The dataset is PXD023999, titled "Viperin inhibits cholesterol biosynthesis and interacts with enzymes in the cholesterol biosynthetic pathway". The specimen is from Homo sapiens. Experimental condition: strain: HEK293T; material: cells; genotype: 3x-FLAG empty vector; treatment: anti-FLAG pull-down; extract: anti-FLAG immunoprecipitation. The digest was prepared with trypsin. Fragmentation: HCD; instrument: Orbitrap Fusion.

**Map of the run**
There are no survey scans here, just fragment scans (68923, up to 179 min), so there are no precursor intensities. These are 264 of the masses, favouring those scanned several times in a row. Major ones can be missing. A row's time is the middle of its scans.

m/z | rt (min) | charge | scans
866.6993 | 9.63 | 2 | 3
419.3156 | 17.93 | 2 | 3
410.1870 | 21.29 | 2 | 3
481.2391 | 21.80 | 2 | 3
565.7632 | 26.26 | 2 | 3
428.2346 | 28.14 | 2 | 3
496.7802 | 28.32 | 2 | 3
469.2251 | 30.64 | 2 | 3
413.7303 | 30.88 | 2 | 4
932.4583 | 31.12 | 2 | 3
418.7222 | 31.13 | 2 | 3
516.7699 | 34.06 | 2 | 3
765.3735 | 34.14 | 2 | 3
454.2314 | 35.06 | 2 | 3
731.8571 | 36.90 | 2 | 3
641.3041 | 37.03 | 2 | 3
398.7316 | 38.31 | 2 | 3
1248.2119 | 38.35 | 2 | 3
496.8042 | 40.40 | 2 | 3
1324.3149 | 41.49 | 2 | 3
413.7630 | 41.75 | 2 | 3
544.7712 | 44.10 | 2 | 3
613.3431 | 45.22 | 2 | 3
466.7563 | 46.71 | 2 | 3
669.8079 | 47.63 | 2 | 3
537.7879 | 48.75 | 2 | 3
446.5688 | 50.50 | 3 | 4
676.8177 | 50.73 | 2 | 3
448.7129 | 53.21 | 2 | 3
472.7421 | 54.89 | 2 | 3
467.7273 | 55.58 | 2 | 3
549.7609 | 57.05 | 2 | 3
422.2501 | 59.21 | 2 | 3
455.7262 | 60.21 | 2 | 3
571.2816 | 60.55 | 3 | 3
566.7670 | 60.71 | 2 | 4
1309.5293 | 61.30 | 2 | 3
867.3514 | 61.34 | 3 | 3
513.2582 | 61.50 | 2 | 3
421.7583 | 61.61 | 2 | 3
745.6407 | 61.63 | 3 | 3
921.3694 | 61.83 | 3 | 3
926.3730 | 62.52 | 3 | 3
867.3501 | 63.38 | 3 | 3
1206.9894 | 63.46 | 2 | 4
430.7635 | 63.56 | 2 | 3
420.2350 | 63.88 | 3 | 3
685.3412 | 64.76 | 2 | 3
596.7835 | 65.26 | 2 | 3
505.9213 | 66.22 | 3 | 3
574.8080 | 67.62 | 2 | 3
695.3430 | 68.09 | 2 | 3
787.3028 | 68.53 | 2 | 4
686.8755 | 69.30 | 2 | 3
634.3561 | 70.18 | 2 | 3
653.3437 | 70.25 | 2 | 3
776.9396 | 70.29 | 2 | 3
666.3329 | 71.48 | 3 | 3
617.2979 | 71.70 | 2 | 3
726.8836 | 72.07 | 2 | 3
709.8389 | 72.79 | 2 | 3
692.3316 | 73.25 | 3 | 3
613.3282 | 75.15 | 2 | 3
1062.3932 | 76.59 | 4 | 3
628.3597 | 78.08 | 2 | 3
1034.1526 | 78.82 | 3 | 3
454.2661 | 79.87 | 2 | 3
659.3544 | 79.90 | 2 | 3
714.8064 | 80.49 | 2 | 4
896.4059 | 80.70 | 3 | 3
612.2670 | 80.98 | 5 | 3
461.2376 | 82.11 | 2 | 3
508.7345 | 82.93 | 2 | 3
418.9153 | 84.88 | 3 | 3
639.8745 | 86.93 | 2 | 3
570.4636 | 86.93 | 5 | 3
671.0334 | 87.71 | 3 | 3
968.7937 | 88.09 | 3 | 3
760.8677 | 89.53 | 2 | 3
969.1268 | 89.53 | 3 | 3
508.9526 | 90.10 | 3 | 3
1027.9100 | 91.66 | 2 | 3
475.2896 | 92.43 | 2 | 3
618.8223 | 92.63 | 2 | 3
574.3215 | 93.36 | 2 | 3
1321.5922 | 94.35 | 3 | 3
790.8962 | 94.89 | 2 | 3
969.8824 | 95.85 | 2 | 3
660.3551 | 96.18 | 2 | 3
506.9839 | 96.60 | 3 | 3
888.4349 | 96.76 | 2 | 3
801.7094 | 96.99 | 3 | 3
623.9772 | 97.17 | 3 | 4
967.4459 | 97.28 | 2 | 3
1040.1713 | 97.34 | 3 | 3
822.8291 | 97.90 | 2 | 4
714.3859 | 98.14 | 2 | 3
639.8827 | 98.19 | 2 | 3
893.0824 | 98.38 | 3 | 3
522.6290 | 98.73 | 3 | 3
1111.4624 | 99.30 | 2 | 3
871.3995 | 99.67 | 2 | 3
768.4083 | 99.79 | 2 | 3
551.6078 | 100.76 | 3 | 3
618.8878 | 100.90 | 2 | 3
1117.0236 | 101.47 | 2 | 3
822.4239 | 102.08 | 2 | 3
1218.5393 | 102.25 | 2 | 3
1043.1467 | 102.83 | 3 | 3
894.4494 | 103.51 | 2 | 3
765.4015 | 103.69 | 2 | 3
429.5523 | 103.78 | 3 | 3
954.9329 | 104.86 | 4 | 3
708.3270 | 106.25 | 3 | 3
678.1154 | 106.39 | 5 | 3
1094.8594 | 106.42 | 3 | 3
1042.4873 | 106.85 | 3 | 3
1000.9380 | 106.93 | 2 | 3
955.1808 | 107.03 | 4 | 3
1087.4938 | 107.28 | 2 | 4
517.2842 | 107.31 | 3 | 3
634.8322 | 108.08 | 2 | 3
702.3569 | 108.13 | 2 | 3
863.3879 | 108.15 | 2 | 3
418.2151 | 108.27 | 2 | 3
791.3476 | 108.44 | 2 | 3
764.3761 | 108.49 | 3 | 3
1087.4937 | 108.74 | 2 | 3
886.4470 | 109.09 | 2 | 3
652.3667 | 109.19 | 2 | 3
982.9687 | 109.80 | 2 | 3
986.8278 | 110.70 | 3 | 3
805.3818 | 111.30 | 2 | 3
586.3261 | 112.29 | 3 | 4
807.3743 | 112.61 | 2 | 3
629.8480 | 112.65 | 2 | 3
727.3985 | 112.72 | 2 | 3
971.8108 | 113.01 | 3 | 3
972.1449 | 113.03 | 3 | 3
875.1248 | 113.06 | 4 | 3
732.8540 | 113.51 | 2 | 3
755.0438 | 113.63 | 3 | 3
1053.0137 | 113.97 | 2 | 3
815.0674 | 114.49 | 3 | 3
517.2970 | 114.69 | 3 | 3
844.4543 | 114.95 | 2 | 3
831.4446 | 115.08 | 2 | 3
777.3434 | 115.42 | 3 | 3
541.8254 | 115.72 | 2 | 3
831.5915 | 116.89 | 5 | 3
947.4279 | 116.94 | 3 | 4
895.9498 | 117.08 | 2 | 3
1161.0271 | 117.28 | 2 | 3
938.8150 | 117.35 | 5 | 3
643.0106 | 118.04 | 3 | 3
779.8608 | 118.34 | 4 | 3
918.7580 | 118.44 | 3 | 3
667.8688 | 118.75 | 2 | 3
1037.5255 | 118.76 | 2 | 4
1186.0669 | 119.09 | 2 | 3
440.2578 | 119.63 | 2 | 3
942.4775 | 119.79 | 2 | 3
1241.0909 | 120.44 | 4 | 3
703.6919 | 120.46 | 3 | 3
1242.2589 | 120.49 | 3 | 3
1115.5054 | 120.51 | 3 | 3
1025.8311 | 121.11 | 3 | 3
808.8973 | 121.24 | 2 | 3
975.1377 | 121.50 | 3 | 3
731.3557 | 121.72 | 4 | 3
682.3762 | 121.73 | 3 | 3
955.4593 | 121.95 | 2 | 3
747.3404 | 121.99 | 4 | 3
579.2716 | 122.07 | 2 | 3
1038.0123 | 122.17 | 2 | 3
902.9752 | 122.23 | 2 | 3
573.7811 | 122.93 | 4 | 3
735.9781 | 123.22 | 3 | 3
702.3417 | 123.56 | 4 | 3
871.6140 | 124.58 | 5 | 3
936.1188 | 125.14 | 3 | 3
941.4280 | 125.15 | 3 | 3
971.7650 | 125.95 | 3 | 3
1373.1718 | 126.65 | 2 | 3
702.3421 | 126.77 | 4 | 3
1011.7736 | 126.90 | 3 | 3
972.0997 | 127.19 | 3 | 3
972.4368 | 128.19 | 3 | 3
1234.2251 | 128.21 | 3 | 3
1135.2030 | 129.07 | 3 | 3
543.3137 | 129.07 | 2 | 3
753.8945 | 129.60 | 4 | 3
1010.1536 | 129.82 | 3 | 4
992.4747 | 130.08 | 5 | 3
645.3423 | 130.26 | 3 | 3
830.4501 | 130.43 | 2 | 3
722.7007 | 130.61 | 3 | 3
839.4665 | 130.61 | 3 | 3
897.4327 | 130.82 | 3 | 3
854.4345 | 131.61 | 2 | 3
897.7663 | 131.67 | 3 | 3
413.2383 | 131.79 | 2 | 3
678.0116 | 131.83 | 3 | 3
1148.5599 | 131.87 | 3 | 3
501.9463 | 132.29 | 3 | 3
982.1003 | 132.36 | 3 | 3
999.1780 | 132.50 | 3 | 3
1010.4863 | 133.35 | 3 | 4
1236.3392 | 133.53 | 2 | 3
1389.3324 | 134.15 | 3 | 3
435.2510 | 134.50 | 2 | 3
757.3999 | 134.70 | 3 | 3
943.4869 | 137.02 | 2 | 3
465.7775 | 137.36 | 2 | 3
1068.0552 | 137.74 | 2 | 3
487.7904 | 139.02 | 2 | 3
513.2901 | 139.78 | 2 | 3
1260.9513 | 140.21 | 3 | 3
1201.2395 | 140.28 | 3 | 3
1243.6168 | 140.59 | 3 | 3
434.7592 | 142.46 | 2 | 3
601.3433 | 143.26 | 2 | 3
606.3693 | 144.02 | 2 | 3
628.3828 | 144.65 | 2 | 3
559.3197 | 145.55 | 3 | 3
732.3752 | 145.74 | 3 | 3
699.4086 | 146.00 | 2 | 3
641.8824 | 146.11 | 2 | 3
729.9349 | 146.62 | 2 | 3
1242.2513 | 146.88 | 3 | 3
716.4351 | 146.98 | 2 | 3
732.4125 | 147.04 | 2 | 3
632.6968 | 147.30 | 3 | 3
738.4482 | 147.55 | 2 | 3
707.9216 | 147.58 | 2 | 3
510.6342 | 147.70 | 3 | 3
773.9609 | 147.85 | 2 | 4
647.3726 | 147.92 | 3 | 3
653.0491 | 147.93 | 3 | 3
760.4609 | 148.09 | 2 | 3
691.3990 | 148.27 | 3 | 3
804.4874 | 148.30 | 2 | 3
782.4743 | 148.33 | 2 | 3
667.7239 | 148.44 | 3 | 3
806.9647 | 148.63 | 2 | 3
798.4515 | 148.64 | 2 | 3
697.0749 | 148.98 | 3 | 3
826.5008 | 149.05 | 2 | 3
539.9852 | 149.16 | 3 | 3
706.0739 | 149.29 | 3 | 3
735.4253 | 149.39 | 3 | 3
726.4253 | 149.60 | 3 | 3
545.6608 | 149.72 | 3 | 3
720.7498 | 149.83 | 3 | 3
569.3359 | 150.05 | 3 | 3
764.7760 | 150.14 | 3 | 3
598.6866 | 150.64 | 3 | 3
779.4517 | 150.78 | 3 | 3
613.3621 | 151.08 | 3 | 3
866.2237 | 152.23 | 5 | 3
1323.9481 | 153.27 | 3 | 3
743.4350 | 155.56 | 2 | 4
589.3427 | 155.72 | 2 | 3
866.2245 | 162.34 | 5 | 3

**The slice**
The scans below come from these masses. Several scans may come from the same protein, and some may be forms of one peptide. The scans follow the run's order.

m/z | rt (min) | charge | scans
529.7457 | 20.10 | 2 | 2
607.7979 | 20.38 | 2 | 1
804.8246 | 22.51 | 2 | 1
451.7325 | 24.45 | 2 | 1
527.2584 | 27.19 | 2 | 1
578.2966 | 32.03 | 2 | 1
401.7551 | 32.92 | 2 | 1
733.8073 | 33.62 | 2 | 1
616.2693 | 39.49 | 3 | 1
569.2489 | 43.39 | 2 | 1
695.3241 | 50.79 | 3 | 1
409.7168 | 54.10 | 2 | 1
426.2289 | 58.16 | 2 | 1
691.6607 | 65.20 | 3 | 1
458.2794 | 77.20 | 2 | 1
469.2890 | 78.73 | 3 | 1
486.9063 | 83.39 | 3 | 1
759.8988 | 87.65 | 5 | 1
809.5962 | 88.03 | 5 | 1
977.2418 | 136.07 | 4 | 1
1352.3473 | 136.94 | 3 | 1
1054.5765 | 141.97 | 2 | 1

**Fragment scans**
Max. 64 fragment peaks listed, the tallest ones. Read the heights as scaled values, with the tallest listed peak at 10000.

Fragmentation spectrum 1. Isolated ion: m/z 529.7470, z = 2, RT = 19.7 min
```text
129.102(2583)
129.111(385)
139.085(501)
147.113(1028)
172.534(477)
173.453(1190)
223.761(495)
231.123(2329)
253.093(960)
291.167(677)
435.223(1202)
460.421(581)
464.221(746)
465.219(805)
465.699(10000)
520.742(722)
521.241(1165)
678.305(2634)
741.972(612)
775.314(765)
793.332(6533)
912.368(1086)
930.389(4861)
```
Peptide: KHDNEGSGSK, 0.99
Ion assignments:
129.102,y1-H2O
147.113,y1
253.093,internal HD
291.167,y3
435.223,y5
465.699,y9^2
520.742,parent-H2O^2
678.305,y7
775.314,y8-H2O
793.332,y8
930.389,y9

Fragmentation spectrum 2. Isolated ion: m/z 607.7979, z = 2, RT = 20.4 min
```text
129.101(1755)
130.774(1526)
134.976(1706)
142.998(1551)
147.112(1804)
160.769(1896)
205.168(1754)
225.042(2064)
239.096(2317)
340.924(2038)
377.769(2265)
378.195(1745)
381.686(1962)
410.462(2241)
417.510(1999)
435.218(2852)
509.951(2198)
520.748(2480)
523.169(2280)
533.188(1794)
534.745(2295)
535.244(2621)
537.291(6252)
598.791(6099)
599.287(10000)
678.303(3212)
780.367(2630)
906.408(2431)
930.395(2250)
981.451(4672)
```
Against scan 1, the neutral mass is about 156.10 Da heavier. The peaks in common include that scan's y1, y5, y7 and y9.
Peptide: RKHDNEGSGSK, 0.99
Ion assignments:
129.101,y1-H2O
147.112,y1
378.195,y4
381.686,b6-H2O^2
435.218,y5
520.748,y10-H2O^2
534.745,b10^2
535.244,b10^2 iso1
537.291,b4
598.791,parent-H2O^2
599.287,parent-NH3^2
678.303,y7
780.367,b6
906.408,b8-H2O
930.395,y9
981.451,b9

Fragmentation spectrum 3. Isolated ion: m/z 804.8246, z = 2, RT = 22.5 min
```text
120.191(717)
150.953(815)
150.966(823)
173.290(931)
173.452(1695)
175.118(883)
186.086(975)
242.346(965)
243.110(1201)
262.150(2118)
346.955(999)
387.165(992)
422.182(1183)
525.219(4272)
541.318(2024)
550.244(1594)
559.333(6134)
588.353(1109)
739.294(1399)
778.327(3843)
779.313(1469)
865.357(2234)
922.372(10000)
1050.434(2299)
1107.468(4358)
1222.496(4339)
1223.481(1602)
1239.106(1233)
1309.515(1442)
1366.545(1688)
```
Peptide: GGQGSN[Deamidated]GQGSGGNQC[Carbamidomethyl]SR, 0.99
Ion assignments:
175.118,y1
186.086,internal GQ
243.110,b3
262.150,y2
387.165,b5
422.182,y3
550.244,y4
739.294,y15-NH3^2
778.327,y7
865.357,y8
922.372,y9
1050.434,y10
1107.468,y11
1222.496,y12
1309.515,y13
1366.545,y14

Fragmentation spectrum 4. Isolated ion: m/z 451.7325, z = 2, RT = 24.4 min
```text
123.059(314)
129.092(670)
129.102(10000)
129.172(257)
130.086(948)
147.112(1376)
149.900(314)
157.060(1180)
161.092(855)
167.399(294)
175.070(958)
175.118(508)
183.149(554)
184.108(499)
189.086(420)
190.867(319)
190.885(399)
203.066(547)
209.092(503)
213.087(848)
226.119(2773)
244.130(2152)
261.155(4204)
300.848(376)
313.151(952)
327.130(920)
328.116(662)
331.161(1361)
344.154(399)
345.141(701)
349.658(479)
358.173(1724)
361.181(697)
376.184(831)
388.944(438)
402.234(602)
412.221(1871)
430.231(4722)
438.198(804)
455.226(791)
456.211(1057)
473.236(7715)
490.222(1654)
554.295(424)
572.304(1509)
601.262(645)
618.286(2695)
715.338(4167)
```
Peptide: SDKVPDNK, 0.99
Ion assignments:
129.102,y1-H2O
130.086,y1-NH3
147.112,y1
175.070,a2
203.066,b2
213.087,internal PD
244.130,y2-NH3
261.155,y2
313.151,b3-H2O
327.130,internal PDN
331.161,b3
358.173,y3-H2O
376.184,y3
402.234,a4
412.221,b4-H2O
430.231,b4
455.226,y4-H2O
456.211,y4-NH3
473.236,y4
554.295,y5-H2O
572.304,y5
Another precursor seems to contribute: TSPQEGER (2+, m/z 452.21): y1 175.118, b2 189.086, y3 361.181, y4 490.222, y5 618.286, y6 715.338

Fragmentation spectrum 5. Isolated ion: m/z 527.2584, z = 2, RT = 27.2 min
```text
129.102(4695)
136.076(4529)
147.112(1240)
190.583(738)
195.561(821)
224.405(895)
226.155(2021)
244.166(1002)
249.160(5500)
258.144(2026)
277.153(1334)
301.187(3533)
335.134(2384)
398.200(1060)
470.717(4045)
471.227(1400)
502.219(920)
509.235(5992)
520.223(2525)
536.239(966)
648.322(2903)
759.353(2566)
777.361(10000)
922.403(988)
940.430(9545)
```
Peptide: IYEKDEEK, 0.99
Ion assignments:
129.102,y1-H2O
136.076,Imm-Y
147.112,y1
249.160,a2
258.144,y2-H2O
277.153,b2
470.717,y7^2
502.219,y4-H2O
520.223,y4
648.322,y5
759.353,y6-H2O
777.361,y6
922.403,y7-H2O
940.430,y7

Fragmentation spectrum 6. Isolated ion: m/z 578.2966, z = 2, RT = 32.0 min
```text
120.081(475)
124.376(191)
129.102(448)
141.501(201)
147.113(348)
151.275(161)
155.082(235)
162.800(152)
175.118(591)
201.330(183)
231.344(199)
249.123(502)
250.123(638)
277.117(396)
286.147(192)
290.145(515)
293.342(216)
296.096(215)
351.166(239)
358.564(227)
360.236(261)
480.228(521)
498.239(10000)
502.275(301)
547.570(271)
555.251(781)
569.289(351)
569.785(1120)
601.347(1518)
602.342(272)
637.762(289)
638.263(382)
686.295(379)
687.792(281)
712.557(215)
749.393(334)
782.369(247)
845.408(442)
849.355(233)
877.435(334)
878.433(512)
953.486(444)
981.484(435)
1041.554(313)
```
Peptide: PGREDVGAAGAR, 0.99
Ion assignments:
155.082,b2
175.118,y1
286.147,y3-NH3
502.275,y6
555.251,b5
569.289,parent-H2O^2
569.785,parent-NH3^2
601.347,y7
782.369,b8
845.408,y9
981.484,b11

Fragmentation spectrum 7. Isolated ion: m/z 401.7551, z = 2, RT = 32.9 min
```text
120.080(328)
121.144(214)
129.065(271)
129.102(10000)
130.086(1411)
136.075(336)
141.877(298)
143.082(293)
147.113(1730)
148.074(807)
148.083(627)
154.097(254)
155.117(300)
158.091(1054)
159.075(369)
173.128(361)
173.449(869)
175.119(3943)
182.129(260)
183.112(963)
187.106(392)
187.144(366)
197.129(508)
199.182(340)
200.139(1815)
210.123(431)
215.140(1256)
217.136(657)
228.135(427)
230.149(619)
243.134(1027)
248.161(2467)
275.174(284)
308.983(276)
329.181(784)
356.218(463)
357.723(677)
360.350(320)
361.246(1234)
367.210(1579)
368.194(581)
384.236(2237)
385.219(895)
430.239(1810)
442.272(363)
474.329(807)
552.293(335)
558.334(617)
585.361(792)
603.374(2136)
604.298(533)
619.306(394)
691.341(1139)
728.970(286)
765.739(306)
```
Peptide: AKEILTK, 0.80; alternatively something unlisted, 0.20
Ion assignments:
129.102,y1-H2O
130.086,y1-NH3
147.113,y1
182.129,b2-H2O
183.112,b2-NH3
200.139,b2
230.149,y2-H2O
248.161,y2
329.181,b3
356.218,internal EIL
357.723,y6-NH3^2
361.246,y3
442.272,b4
474.329,y4
585.361,y5-H2O
603.374,y5

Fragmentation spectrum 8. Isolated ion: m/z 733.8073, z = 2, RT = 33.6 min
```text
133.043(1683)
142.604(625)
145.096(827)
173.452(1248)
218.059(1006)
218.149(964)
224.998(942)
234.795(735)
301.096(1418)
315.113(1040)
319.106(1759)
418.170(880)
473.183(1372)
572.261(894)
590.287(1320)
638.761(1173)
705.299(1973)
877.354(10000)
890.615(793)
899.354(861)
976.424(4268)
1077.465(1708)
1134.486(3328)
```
Peptide: ATC[Carbamidomethyl]GTVGDDNEEAK, 0.99
Ion assignments:
133.043,Imm-C(cam)
145.096,a2
218.059,internal C[Carbamidomethyl]G
218.149,y2
301.096,internal TC[Carbamidomethyl]G-H2O
315.113,b3-H2O
319.106,internal TC[Carbamidomethyl]G
473.183,b5-H2O
572.261,b6-H2O
590.287,y5
638.761,y12-H2O^2
705.299,y6
877.354,y8
976.424,y9
1077.465,y10
1134.486,y11

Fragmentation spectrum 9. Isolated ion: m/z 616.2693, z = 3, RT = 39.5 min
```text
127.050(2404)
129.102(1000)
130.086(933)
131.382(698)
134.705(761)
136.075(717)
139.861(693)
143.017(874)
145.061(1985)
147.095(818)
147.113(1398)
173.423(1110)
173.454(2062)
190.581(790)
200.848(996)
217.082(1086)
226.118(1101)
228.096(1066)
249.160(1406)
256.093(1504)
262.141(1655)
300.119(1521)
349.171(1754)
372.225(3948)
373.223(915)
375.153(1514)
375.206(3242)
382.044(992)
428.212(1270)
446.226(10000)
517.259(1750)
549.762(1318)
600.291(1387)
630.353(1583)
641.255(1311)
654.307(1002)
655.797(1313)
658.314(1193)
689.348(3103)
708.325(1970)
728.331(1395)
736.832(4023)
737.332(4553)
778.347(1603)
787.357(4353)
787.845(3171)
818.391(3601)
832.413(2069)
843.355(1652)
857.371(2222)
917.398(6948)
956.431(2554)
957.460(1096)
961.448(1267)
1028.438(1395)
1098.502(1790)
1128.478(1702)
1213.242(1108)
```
Peptide: GSETGSETHESDLAPSDK, 0.99
Ion assignments:
127.050,b2-H2O
129.102,y1-H2O
130.086,y1-NH3
145.061,b2
147.113,y1
217.082,internal SE
256.093,b3-H2O
262.141,y2
300.119,internal PSD
349.171,y3
375.153,b4
428.212,y4-H2O
446.226,y4
517.259,y5
549.762,y10^2
600.291,y11^2
630.353,y6
655.797,y12-H2O^2
708.325,y13^2
736.832,y14^2
737.332,y14^2 iso1
778.347,y15-H2O^2
787.357,y15^2
832.413,y8
843.355,y16-NH3^2
961.448,y9
1098.502,y10

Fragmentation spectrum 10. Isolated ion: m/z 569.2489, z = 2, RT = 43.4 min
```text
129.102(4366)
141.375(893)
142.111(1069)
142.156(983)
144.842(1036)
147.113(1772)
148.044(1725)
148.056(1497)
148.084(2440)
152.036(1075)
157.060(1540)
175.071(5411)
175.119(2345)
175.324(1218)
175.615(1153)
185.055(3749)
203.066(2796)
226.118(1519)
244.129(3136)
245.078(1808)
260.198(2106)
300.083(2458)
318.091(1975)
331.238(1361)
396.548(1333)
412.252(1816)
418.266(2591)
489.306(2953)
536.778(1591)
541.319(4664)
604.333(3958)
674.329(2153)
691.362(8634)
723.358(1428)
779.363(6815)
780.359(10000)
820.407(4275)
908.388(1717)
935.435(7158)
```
Peptide: DSDESDASALK, 0.99
Ion assignments:
129.102,y1-H2O
147.113,y1
175.071,a2
185.055,b2-H2O
203.066,b2
245.078,internal DE
260.198,y2
300.083,b3-H2O
318.091,b3
331.238,y3
418.266,y4
489.306,y5
604.333,y6
674.329,y7-NH3
691.362,y7
820.407,y8
935.435,y9

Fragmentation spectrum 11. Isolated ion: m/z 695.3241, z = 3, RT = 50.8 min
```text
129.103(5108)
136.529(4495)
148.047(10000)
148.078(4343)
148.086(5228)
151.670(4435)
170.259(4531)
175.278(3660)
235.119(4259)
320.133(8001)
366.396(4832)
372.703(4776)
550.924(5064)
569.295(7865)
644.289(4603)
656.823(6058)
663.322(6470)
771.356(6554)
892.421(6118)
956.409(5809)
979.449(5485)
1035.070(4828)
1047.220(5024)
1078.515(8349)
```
Peptide: unassigned

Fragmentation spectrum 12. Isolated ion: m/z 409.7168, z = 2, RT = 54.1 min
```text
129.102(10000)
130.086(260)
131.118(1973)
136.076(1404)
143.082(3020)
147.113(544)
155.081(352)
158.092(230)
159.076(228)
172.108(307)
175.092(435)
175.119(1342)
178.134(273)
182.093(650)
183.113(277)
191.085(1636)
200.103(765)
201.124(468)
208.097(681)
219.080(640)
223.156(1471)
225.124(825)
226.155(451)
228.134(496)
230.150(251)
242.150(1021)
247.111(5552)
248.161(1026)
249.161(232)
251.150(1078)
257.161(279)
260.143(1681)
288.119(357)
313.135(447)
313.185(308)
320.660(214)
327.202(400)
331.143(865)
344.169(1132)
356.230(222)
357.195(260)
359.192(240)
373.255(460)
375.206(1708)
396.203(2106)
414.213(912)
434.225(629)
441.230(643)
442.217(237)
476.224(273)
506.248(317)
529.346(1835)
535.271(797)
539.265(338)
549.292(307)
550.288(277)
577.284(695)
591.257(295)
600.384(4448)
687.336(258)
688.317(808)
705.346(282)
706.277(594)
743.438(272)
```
Peptide: LQSEVDK, 0.55; alternatively LQATEEK, 0.05; alternatively something unlisted, 0.40
The fragments do not clearly separate these candidates.
Ion assignments for the first candidate:
129.102,y1-H2O
130.086,y1-NH3
147.113,y1
225.124,b2-NH3
242.150,b2
344.169,y6-H2O^2
577.284,y5
687.336,y6-H2O
688.317,y6-NH3
705.346,y6

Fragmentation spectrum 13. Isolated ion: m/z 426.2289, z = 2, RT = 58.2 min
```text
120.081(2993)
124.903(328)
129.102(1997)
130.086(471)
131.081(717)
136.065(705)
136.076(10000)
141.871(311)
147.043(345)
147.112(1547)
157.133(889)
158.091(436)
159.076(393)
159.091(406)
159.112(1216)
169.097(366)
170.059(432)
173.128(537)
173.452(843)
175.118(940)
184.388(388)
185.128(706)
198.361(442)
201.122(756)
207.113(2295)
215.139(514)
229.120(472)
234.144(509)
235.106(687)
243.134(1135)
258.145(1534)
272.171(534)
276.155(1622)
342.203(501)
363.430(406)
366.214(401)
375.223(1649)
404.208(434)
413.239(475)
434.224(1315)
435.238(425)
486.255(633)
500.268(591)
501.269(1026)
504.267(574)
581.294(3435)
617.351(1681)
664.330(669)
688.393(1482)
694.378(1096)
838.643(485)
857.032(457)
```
Peptide: FSIEDLK, 0.30; alternatively YAIEDLK, 0.25; alternatively something unlisted, 0.45
The fragments do not clearly separate these candidates.
Ion assignments for the first candidate:
120.081,Imm-F
129.102,y1-H2O
130.086,y1-NH3
147.112,y1
207.113,a2
235.106,b2
375.223,y3
486.255,y4-H2O
504.267,y4
617.351,y5

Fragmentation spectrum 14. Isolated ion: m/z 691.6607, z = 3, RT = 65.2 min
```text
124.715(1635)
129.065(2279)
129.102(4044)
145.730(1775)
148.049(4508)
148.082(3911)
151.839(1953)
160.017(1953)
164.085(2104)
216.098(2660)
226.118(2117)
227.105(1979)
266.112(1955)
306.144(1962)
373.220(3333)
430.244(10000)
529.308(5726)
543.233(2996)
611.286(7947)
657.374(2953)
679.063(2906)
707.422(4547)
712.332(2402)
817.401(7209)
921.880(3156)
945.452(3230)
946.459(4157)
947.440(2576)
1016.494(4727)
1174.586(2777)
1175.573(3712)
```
Peptide: GAEPETGSAVSAAQC[Carbamidomethyl]QVGPTR, 0.90
Ion assignments:
129.065,b2
216.098,internal GSA
373.220,y3
430.244,y4
529.308,y5
657.374,y6
817.401,y7
945.452,y8
1016.494,y9
1174.586,y11

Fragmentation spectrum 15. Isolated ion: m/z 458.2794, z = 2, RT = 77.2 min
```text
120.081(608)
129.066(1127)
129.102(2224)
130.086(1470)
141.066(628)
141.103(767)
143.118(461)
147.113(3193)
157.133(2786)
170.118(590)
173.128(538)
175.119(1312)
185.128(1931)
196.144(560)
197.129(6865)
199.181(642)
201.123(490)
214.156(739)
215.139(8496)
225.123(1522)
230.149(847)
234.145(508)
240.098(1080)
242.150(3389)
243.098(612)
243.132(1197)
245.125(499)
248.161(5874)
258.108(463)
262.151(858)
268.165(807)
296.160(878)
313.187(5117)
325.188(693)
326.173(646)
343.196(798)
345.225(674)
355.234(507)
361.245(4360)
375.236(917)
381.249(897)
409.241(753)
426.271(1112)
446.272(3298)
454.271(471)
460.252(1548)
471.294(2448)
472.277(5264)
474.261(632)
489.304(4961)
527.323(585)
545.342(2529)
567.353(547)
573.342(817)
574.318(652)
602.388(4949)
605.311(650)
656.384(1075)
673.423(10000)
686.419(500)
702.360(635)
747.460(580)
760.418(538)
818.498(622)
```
Peptide: ELALQITK, 0.98
Ion assignments:
129.102,y1-H2O
130.086,y1-NH3
147.113,y1
157.133,internal LA-CO
185.128,internal LA
214.156,internal LQ-CO
215.139,a2
225.123,b2-H2O
230.149,y2-H2O
242.150,internal LQ
243.132,b2
248.161,y2
296.160,b3-H2O
313.187,internal ALQ
325.188,internal QIT-H2O
343.196,internal QIT
355.234,internal LQI
361.245,y3
409.241,b4-H2O
426.271,internal LALQ
471.294,y4-H2O
472.277,y4-NH3
489.304,y4
602.388,y5
673.423,y6

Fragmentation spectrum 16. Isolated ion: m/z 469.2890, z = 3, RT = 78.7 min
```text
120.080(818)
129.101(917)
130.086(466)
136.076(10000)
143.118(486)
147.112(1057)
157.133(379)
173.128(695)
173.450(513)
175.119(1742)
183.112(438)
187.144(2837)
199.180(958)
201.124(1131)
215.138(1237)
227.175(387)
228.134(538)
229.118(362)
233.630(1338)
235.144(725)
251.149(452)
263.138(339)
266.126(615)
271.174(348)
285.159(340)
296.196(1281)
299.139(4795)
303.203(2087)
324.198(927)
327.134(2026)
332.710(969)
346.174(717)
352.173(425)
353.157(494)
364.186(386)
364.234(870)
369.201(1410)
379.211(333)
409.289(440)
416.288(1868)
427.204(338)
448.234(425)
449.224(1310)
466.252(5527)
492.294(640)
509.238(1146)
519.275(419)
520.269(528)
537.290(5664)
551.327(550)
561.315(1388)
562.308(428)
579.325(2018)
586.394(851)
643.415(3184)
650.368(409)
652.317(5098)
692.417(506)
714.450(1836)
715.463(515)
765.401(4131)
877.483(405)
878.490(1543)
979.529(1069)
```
Peptide: LIHQSLAGGIIGVK, 0.99
Ion assignments:
129.101,y1-H2O
130.086,y1-NH3
147.112,y1
199.180,a2
227.175,b2
228.134,internal GGI
303.203,y3
353.157,internal HQS
364.234,b3
379.211,internal IHQ
416.288,y4
492.294,b4
551.327,a5
561.315,b5-H2O
562.308,b5-NH3
579.325,b5
586.394,y6
643.415,y7
692.417,b6
714.450,y8
877.483,b9

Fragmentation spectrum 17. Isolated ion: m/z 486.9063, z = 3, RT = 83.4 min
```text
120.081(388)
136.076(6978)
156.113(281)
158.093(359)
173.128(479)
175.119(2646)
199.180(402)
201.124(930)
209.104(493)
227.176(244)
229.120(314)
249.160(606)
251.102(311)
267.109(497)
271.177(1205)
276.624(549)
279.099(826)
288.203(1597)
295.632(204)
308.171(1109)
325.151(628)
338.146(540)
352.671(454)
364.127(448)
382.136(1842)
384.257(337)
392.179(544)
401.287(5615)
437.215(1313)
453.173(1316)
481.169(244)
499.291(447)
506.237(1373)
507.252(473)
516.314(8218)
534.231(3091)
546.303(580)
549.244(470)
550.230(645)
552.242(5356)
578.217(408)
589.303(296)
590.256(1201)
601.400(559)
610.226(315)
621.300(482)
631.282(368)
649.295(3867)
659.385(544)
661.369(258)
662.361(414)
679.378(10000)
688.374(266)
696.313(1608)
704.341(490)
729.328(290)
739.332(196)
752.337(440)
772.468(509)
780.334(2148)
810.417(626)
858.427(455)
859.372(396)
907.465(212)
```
Peptide: VAHEDPMYDIIR, 0.99
Ion assignments:
136.076,Imm-Y
158.093,y1-NH3
175.119,y1
199.180,internal II-CO
201.124,internal DI-CO
209.104,internal AH
227.176,internal II
229.120,internal DI
251.102,internal YD-CO
267.109,internal HE
271.177,y2-NH3
276.624,b5^2
279.099,internal YD
288.203,y2
308.171,b3
325.151,b6^2
338.146,internal AHE
364.127,internal HED-H2O
382.136,internal HED
384.257,y3-NH3
392.179,internal YDI
401.287,y3
437.215,b4
453.173,internal AHED
499.291,y4-NH3
516.314,y4
534.231,b5-H2O
552.242,b5
621.300,a6
631.282,b6-H2O
649.295,b6
661.369,y5-H2O
679.378,y5
752.337,a7
780.334,b7
810.417,y6
907.465,y7

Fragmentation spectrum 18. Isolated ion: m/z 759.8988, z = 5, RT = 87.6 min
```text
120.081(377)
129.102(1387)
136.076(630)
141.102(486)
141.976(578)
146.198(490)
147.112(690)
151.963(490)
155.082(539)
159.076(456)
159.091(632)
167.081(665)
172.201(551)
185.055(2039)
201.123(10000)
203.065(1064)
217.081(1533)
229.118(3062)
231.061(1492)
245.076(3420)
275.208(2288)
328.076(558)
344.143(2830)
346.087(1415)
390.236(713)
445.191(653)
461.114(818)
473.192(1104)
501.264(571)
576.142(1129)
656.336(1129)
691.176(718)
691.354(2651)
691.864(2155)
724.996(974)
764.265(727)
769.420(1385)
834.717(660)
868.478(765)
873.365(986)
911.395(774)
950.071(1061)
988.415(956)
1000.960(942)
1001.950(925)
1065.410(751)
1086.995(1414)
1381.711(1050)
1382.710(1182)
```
Peptide: DLDEMDDDDDDDDVGDHDDDHPGMEVVLHEDKK, 0.90
Ion assignments:
129.102,y1-H2O
147.112,y1
155.082,internal PG
201.123,a2
203.065,internal DD-CO
217.081,internal DE-CO
229.118,b2
231.061,internal DD
245.076,internal DE
275.208,y2
344.143,b3
346.087,internal DDD
390.236,y3
445.191,a4
461.114,internal DDDD
473.192,b4
501.264,y4-H2O
656.336,y5
691.354,y12^2
724.996,y19^3
769.420,y6
868.478,y7
911.395,y24^3
1000.960,y17^2
1086.995,y19^2
1381.711,y12
1382.710,y12 iso1

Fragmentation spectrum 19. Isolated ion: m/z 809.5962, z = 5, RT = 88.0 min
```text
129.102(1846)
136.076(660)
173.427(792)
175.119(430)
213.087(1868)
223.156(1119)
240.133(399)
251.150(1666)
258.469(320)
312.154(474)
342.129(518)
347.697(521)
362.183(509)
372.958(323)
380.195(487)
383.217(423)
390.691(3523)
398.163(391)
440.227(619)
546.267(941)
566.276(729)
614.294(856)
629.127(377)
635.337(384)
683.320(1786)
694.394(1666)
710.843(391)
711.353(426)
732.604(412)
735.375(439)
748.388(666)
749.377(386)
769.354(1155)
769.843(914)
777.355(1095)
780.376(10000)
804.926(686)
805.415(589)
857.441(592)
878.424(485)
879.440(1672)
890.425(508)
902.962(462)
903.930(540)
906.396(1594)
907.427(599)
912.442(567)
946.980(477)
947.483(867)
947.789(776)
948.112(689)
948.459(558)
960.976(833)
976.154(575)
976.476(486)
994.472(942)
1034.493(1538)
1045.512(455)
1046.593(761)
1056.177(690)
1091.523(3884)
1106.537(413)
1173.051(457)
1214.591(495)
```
Peptide: HLESFYEKPPPGLIKEDETKPEDC[Carbamidomethyl]IPDVPGNEHAR, 0.90
Ion assignments:
136.076,Imm-Y
175.119,y1
213.087,internal PD
223.156,a2
251.150,b2
312.154,internal PDV
342.129,internal PED
362.183,b3-H2O
380.195,b3
383.217,y3
390.691,y7^2
440.227,y8^2
546.267,y10^2
566.276,b9^2
614.294,b5
683.320,y6
748.388,b13^2
777.355,b6
780.376,y7
804.926,b14^2
879.440,y8
906.396,b7
994.472,y9
1034.493,b8
1091.523,y10

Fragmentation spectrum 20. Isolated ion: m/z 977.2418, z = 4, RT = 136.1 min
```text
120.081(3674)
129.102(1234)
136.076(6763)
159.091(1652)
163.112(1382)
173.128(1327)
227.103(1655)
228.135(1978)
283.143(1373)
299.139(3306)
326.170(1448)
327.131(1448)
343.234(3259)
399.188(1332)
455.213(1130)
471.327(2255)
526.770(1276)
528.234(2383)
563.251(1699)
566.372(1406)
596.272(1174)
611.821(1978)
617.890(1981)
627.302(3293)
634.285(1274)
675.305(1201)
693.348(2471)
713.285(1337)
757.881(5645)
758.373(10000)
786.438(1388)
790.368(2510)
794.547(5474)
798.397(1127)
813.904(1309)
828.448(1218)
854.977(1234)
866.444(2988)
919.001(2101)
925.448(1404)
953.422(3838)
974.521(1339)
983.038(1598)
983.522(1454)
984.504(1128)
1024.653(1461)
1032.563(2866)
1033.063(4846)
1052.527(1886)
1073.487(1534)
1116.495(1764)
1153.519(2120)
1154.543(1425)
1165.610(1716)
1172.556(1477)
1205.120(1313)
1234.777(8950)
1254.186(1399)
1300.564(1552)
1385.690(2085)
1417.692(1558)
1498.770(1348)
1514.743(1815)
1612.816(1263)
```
Peptide: YYPTAEEVYGPEVETIVQ[Deamidated]EEDTQPLTEPIIKPVK, 0.60; alternatively YYPTAEEVYGPEVETIVQEEDTQ[Deamidated]PLTEPIIKPVK, 0.25; alternatively something unlisted, 0.15
Same sequence; the site is what is uncertain.
Ion assignments for the first candidate:
129.102,y1-H2O
136.076,Imm-Y
299.139,a2
326.170,internal PEV
327.131,b2
343.234,y3
399.188,internal PTAE
455.213,internal PEVE
471.327,y4
528.234,internal PTAEE
596.272,b5
617.890,y11^2
627.302,internal PTAEEV
794.547,y7
919.001,y16^2
953.422,b8
974.521,y17-H2O^2
983.522,y17^2
1024.653,y9
1033.063,y18^2
1116.495,b9
1234.777,y11
1254.186,y22^2

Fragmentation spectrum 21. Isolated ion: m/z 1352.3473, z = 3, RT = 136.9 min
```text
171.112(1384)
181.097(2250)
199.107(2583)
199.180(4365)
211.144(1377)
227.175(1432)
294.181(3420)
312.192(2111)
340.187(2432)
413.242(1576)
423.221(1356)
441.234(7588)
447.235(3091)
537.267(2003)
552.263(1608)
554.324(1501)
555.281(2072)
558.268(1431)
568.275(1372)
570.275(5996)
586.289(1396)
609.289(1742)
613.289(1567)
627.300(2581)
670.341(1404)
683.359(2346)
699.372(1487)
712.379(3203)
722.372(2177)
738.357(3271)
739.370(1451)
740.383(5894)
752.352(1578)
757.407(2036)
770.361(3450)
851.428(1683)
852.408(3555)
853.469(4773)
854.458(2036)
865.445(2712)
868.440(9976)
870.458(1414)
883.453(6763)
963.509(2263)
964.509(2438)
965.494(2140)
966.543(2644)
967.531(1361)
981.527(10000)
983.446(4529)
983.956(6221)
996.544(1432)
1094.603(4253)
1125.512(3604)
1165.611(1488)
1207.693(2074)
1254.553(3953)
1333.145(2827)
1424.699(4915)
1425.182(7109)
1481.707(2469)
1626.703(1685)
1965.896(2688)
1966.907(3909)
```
Peptide: IIPTLEEGLQLPSPTATSQLPLESDAVEC[Carbamidomethyl]LNYQHYK, 0.90
Ion assignments:
199.180,a2
227.175,b2
294.181,internal IPT-H2O
312.192,internal IPT
340.187,internal PLE
441.234,internal PTLE
447.235,y3
555.281,internal PSPTAT
558.268,y4-NH3
570.275,internal PTLEE
627.300,internal PTLEEG
738.357,y5
770.361,y12^2
852.408,y6
853.469,b8
965.494,y7
966.543,b9
983.446,y16^2
983.956,y16^2 iso1
1094.603,b10
1125.512,y8
1207.693,b11
1254.553,y9
1424.699,y25^2
1626.703,y13
1965.896,y16
1966.907,y16 iso1

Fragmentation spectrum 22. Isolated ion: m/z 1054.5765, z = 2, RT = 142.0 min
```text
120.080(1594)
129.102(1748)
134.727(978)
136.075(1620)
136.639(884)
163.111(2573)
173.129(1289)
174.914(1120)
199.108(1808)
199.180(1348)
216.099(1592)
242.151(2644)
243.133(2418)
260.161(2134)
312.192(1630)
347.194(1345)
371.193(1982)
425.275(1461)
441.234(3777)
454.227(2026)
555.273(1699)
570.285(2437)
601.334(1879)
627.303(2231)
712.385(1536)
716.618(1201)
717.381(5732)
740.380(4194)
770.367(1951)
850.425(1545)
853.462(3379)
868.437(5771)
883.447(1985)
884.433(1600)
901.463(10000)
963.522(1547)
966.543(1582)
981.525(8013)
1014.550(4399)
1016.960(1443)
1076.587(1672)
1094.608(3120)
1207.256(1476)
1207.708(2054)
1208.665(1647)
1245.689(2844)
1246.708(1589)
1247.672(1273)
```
Relative to scan 21, this peptide measures about 1946.88 Da lighter. The peaks in common include that scan's b8, b9, b10 and b11.
Peptide: IIPTLEEGLQLPSPTATSQL, 0.90
Ion assignments:
199.180,a2
242.151,y2-H2O
243.133,y2-NH3
260.161,y2
312.192,internal IPT
347.194,y3
371.193,internal PTAT
425.275,b4
441.234,internal PTLE
454.227,internal PSPTA
627.303,internal PTLEEG
717.381,y7
853.462,b8
883.447,y9-H2O
884.433,y9-NH3
901.463,y9
966.543,b9
1014.550,y10
1076.587,b10-H2O
1094.608,b10
1207.708,b11

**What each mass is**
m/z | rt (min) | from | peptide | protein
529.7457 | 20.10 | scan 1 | KHDNEGSGSK | XRCC6
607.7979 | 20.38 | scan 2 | RKHDNEGSGSK | XRCC6
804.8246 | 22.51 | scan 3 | GGQGSN[Deamidated]GQGSGGNQC[Carbamidomethyl]SR | IRS4
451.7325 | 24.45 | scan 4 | SDKVPDNK | COPG1
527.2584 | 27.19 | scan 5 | IYEKDEEK | GLOD4
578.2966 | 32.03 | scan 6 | PGREDVGAAGAR | RP9
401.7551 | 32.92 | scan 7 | AKEILTK (uncertain) | -
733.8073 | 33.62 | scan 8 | ATC[Carbamidomethyl]GTVGDDNEEAK | COIL
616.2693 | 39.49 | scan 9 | GSETGSETHESDLAPSDK | PRRC2A
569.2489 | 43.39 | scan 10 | DSDESDASALK | DOCK11
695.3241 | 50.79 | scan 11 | unknown | -
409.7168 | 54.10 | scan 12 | LQSEVDK (uncertain) | -
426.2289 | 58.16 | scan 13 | FSIEDLK (only a guess) | THYN1, if the peptide is right
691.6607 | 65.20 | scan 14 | GAEPETGSAVSAAQC[Carbamidomethyl]QVGPTR | EIF2B4
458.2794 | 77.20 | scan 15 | ELALQITK | DDX46
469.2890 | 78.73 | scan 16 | LIHQSLAGGIIGVK | HNRNPK
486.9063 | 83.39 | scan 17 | VAHEDPMYDIIR | RP9
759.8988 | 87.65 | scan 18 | DLDEMDDDDDDDDVGDHDDDHPGMEVVLHEDKK | EFTUD2
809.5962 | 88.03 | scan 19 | HLESFYEKPPPGLIKEDETKPEDC[Carbamidomethyl]IPDVPGNEHAR | RP9
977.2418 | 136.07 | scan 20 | YYPTAEEVYGPEVETIVQ[Deamidated]EEDTQPLTEPIIKPVK (site uncertain) | EFTUD2
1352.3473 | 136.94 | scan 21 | IIPTLEEGLQLPSPTATSQLPLESDAVEC[Carbamidomethyl]LNYQHYK | HNRNPK
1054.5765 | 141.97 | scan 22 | IIPTLEEGLQLPSPTATSQL | HNRNPK

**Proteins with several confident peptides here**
- Scans 1 and 2: 2 peptides of X-ray repair cross-complementing protein 6 (XRCC6, P12956). These scans cover residues 543-553 of its 609 residues.
- Scans 6, 17 and 19: 3 peptides of Retinitis pigmentosa 9 protein (RP9, Q8TA86). These scans cover residues 5-16, 47-81 and 135-146 of its 221 residues.
- Scans 16, 21 and 22: 3 peptides of Heterogeneous nuclear ribonucleoprotein K (HNRNPK, P61978). These scans cover residues 104-139 and 150-163 of its 463 residues.
- Scans 18 and 20: 2 peptides of 116 kDa U5 small nuclear ribonucleoprotein component (EFTUD2, Q15029). These scans cover residues 32-98 of its 972 residues.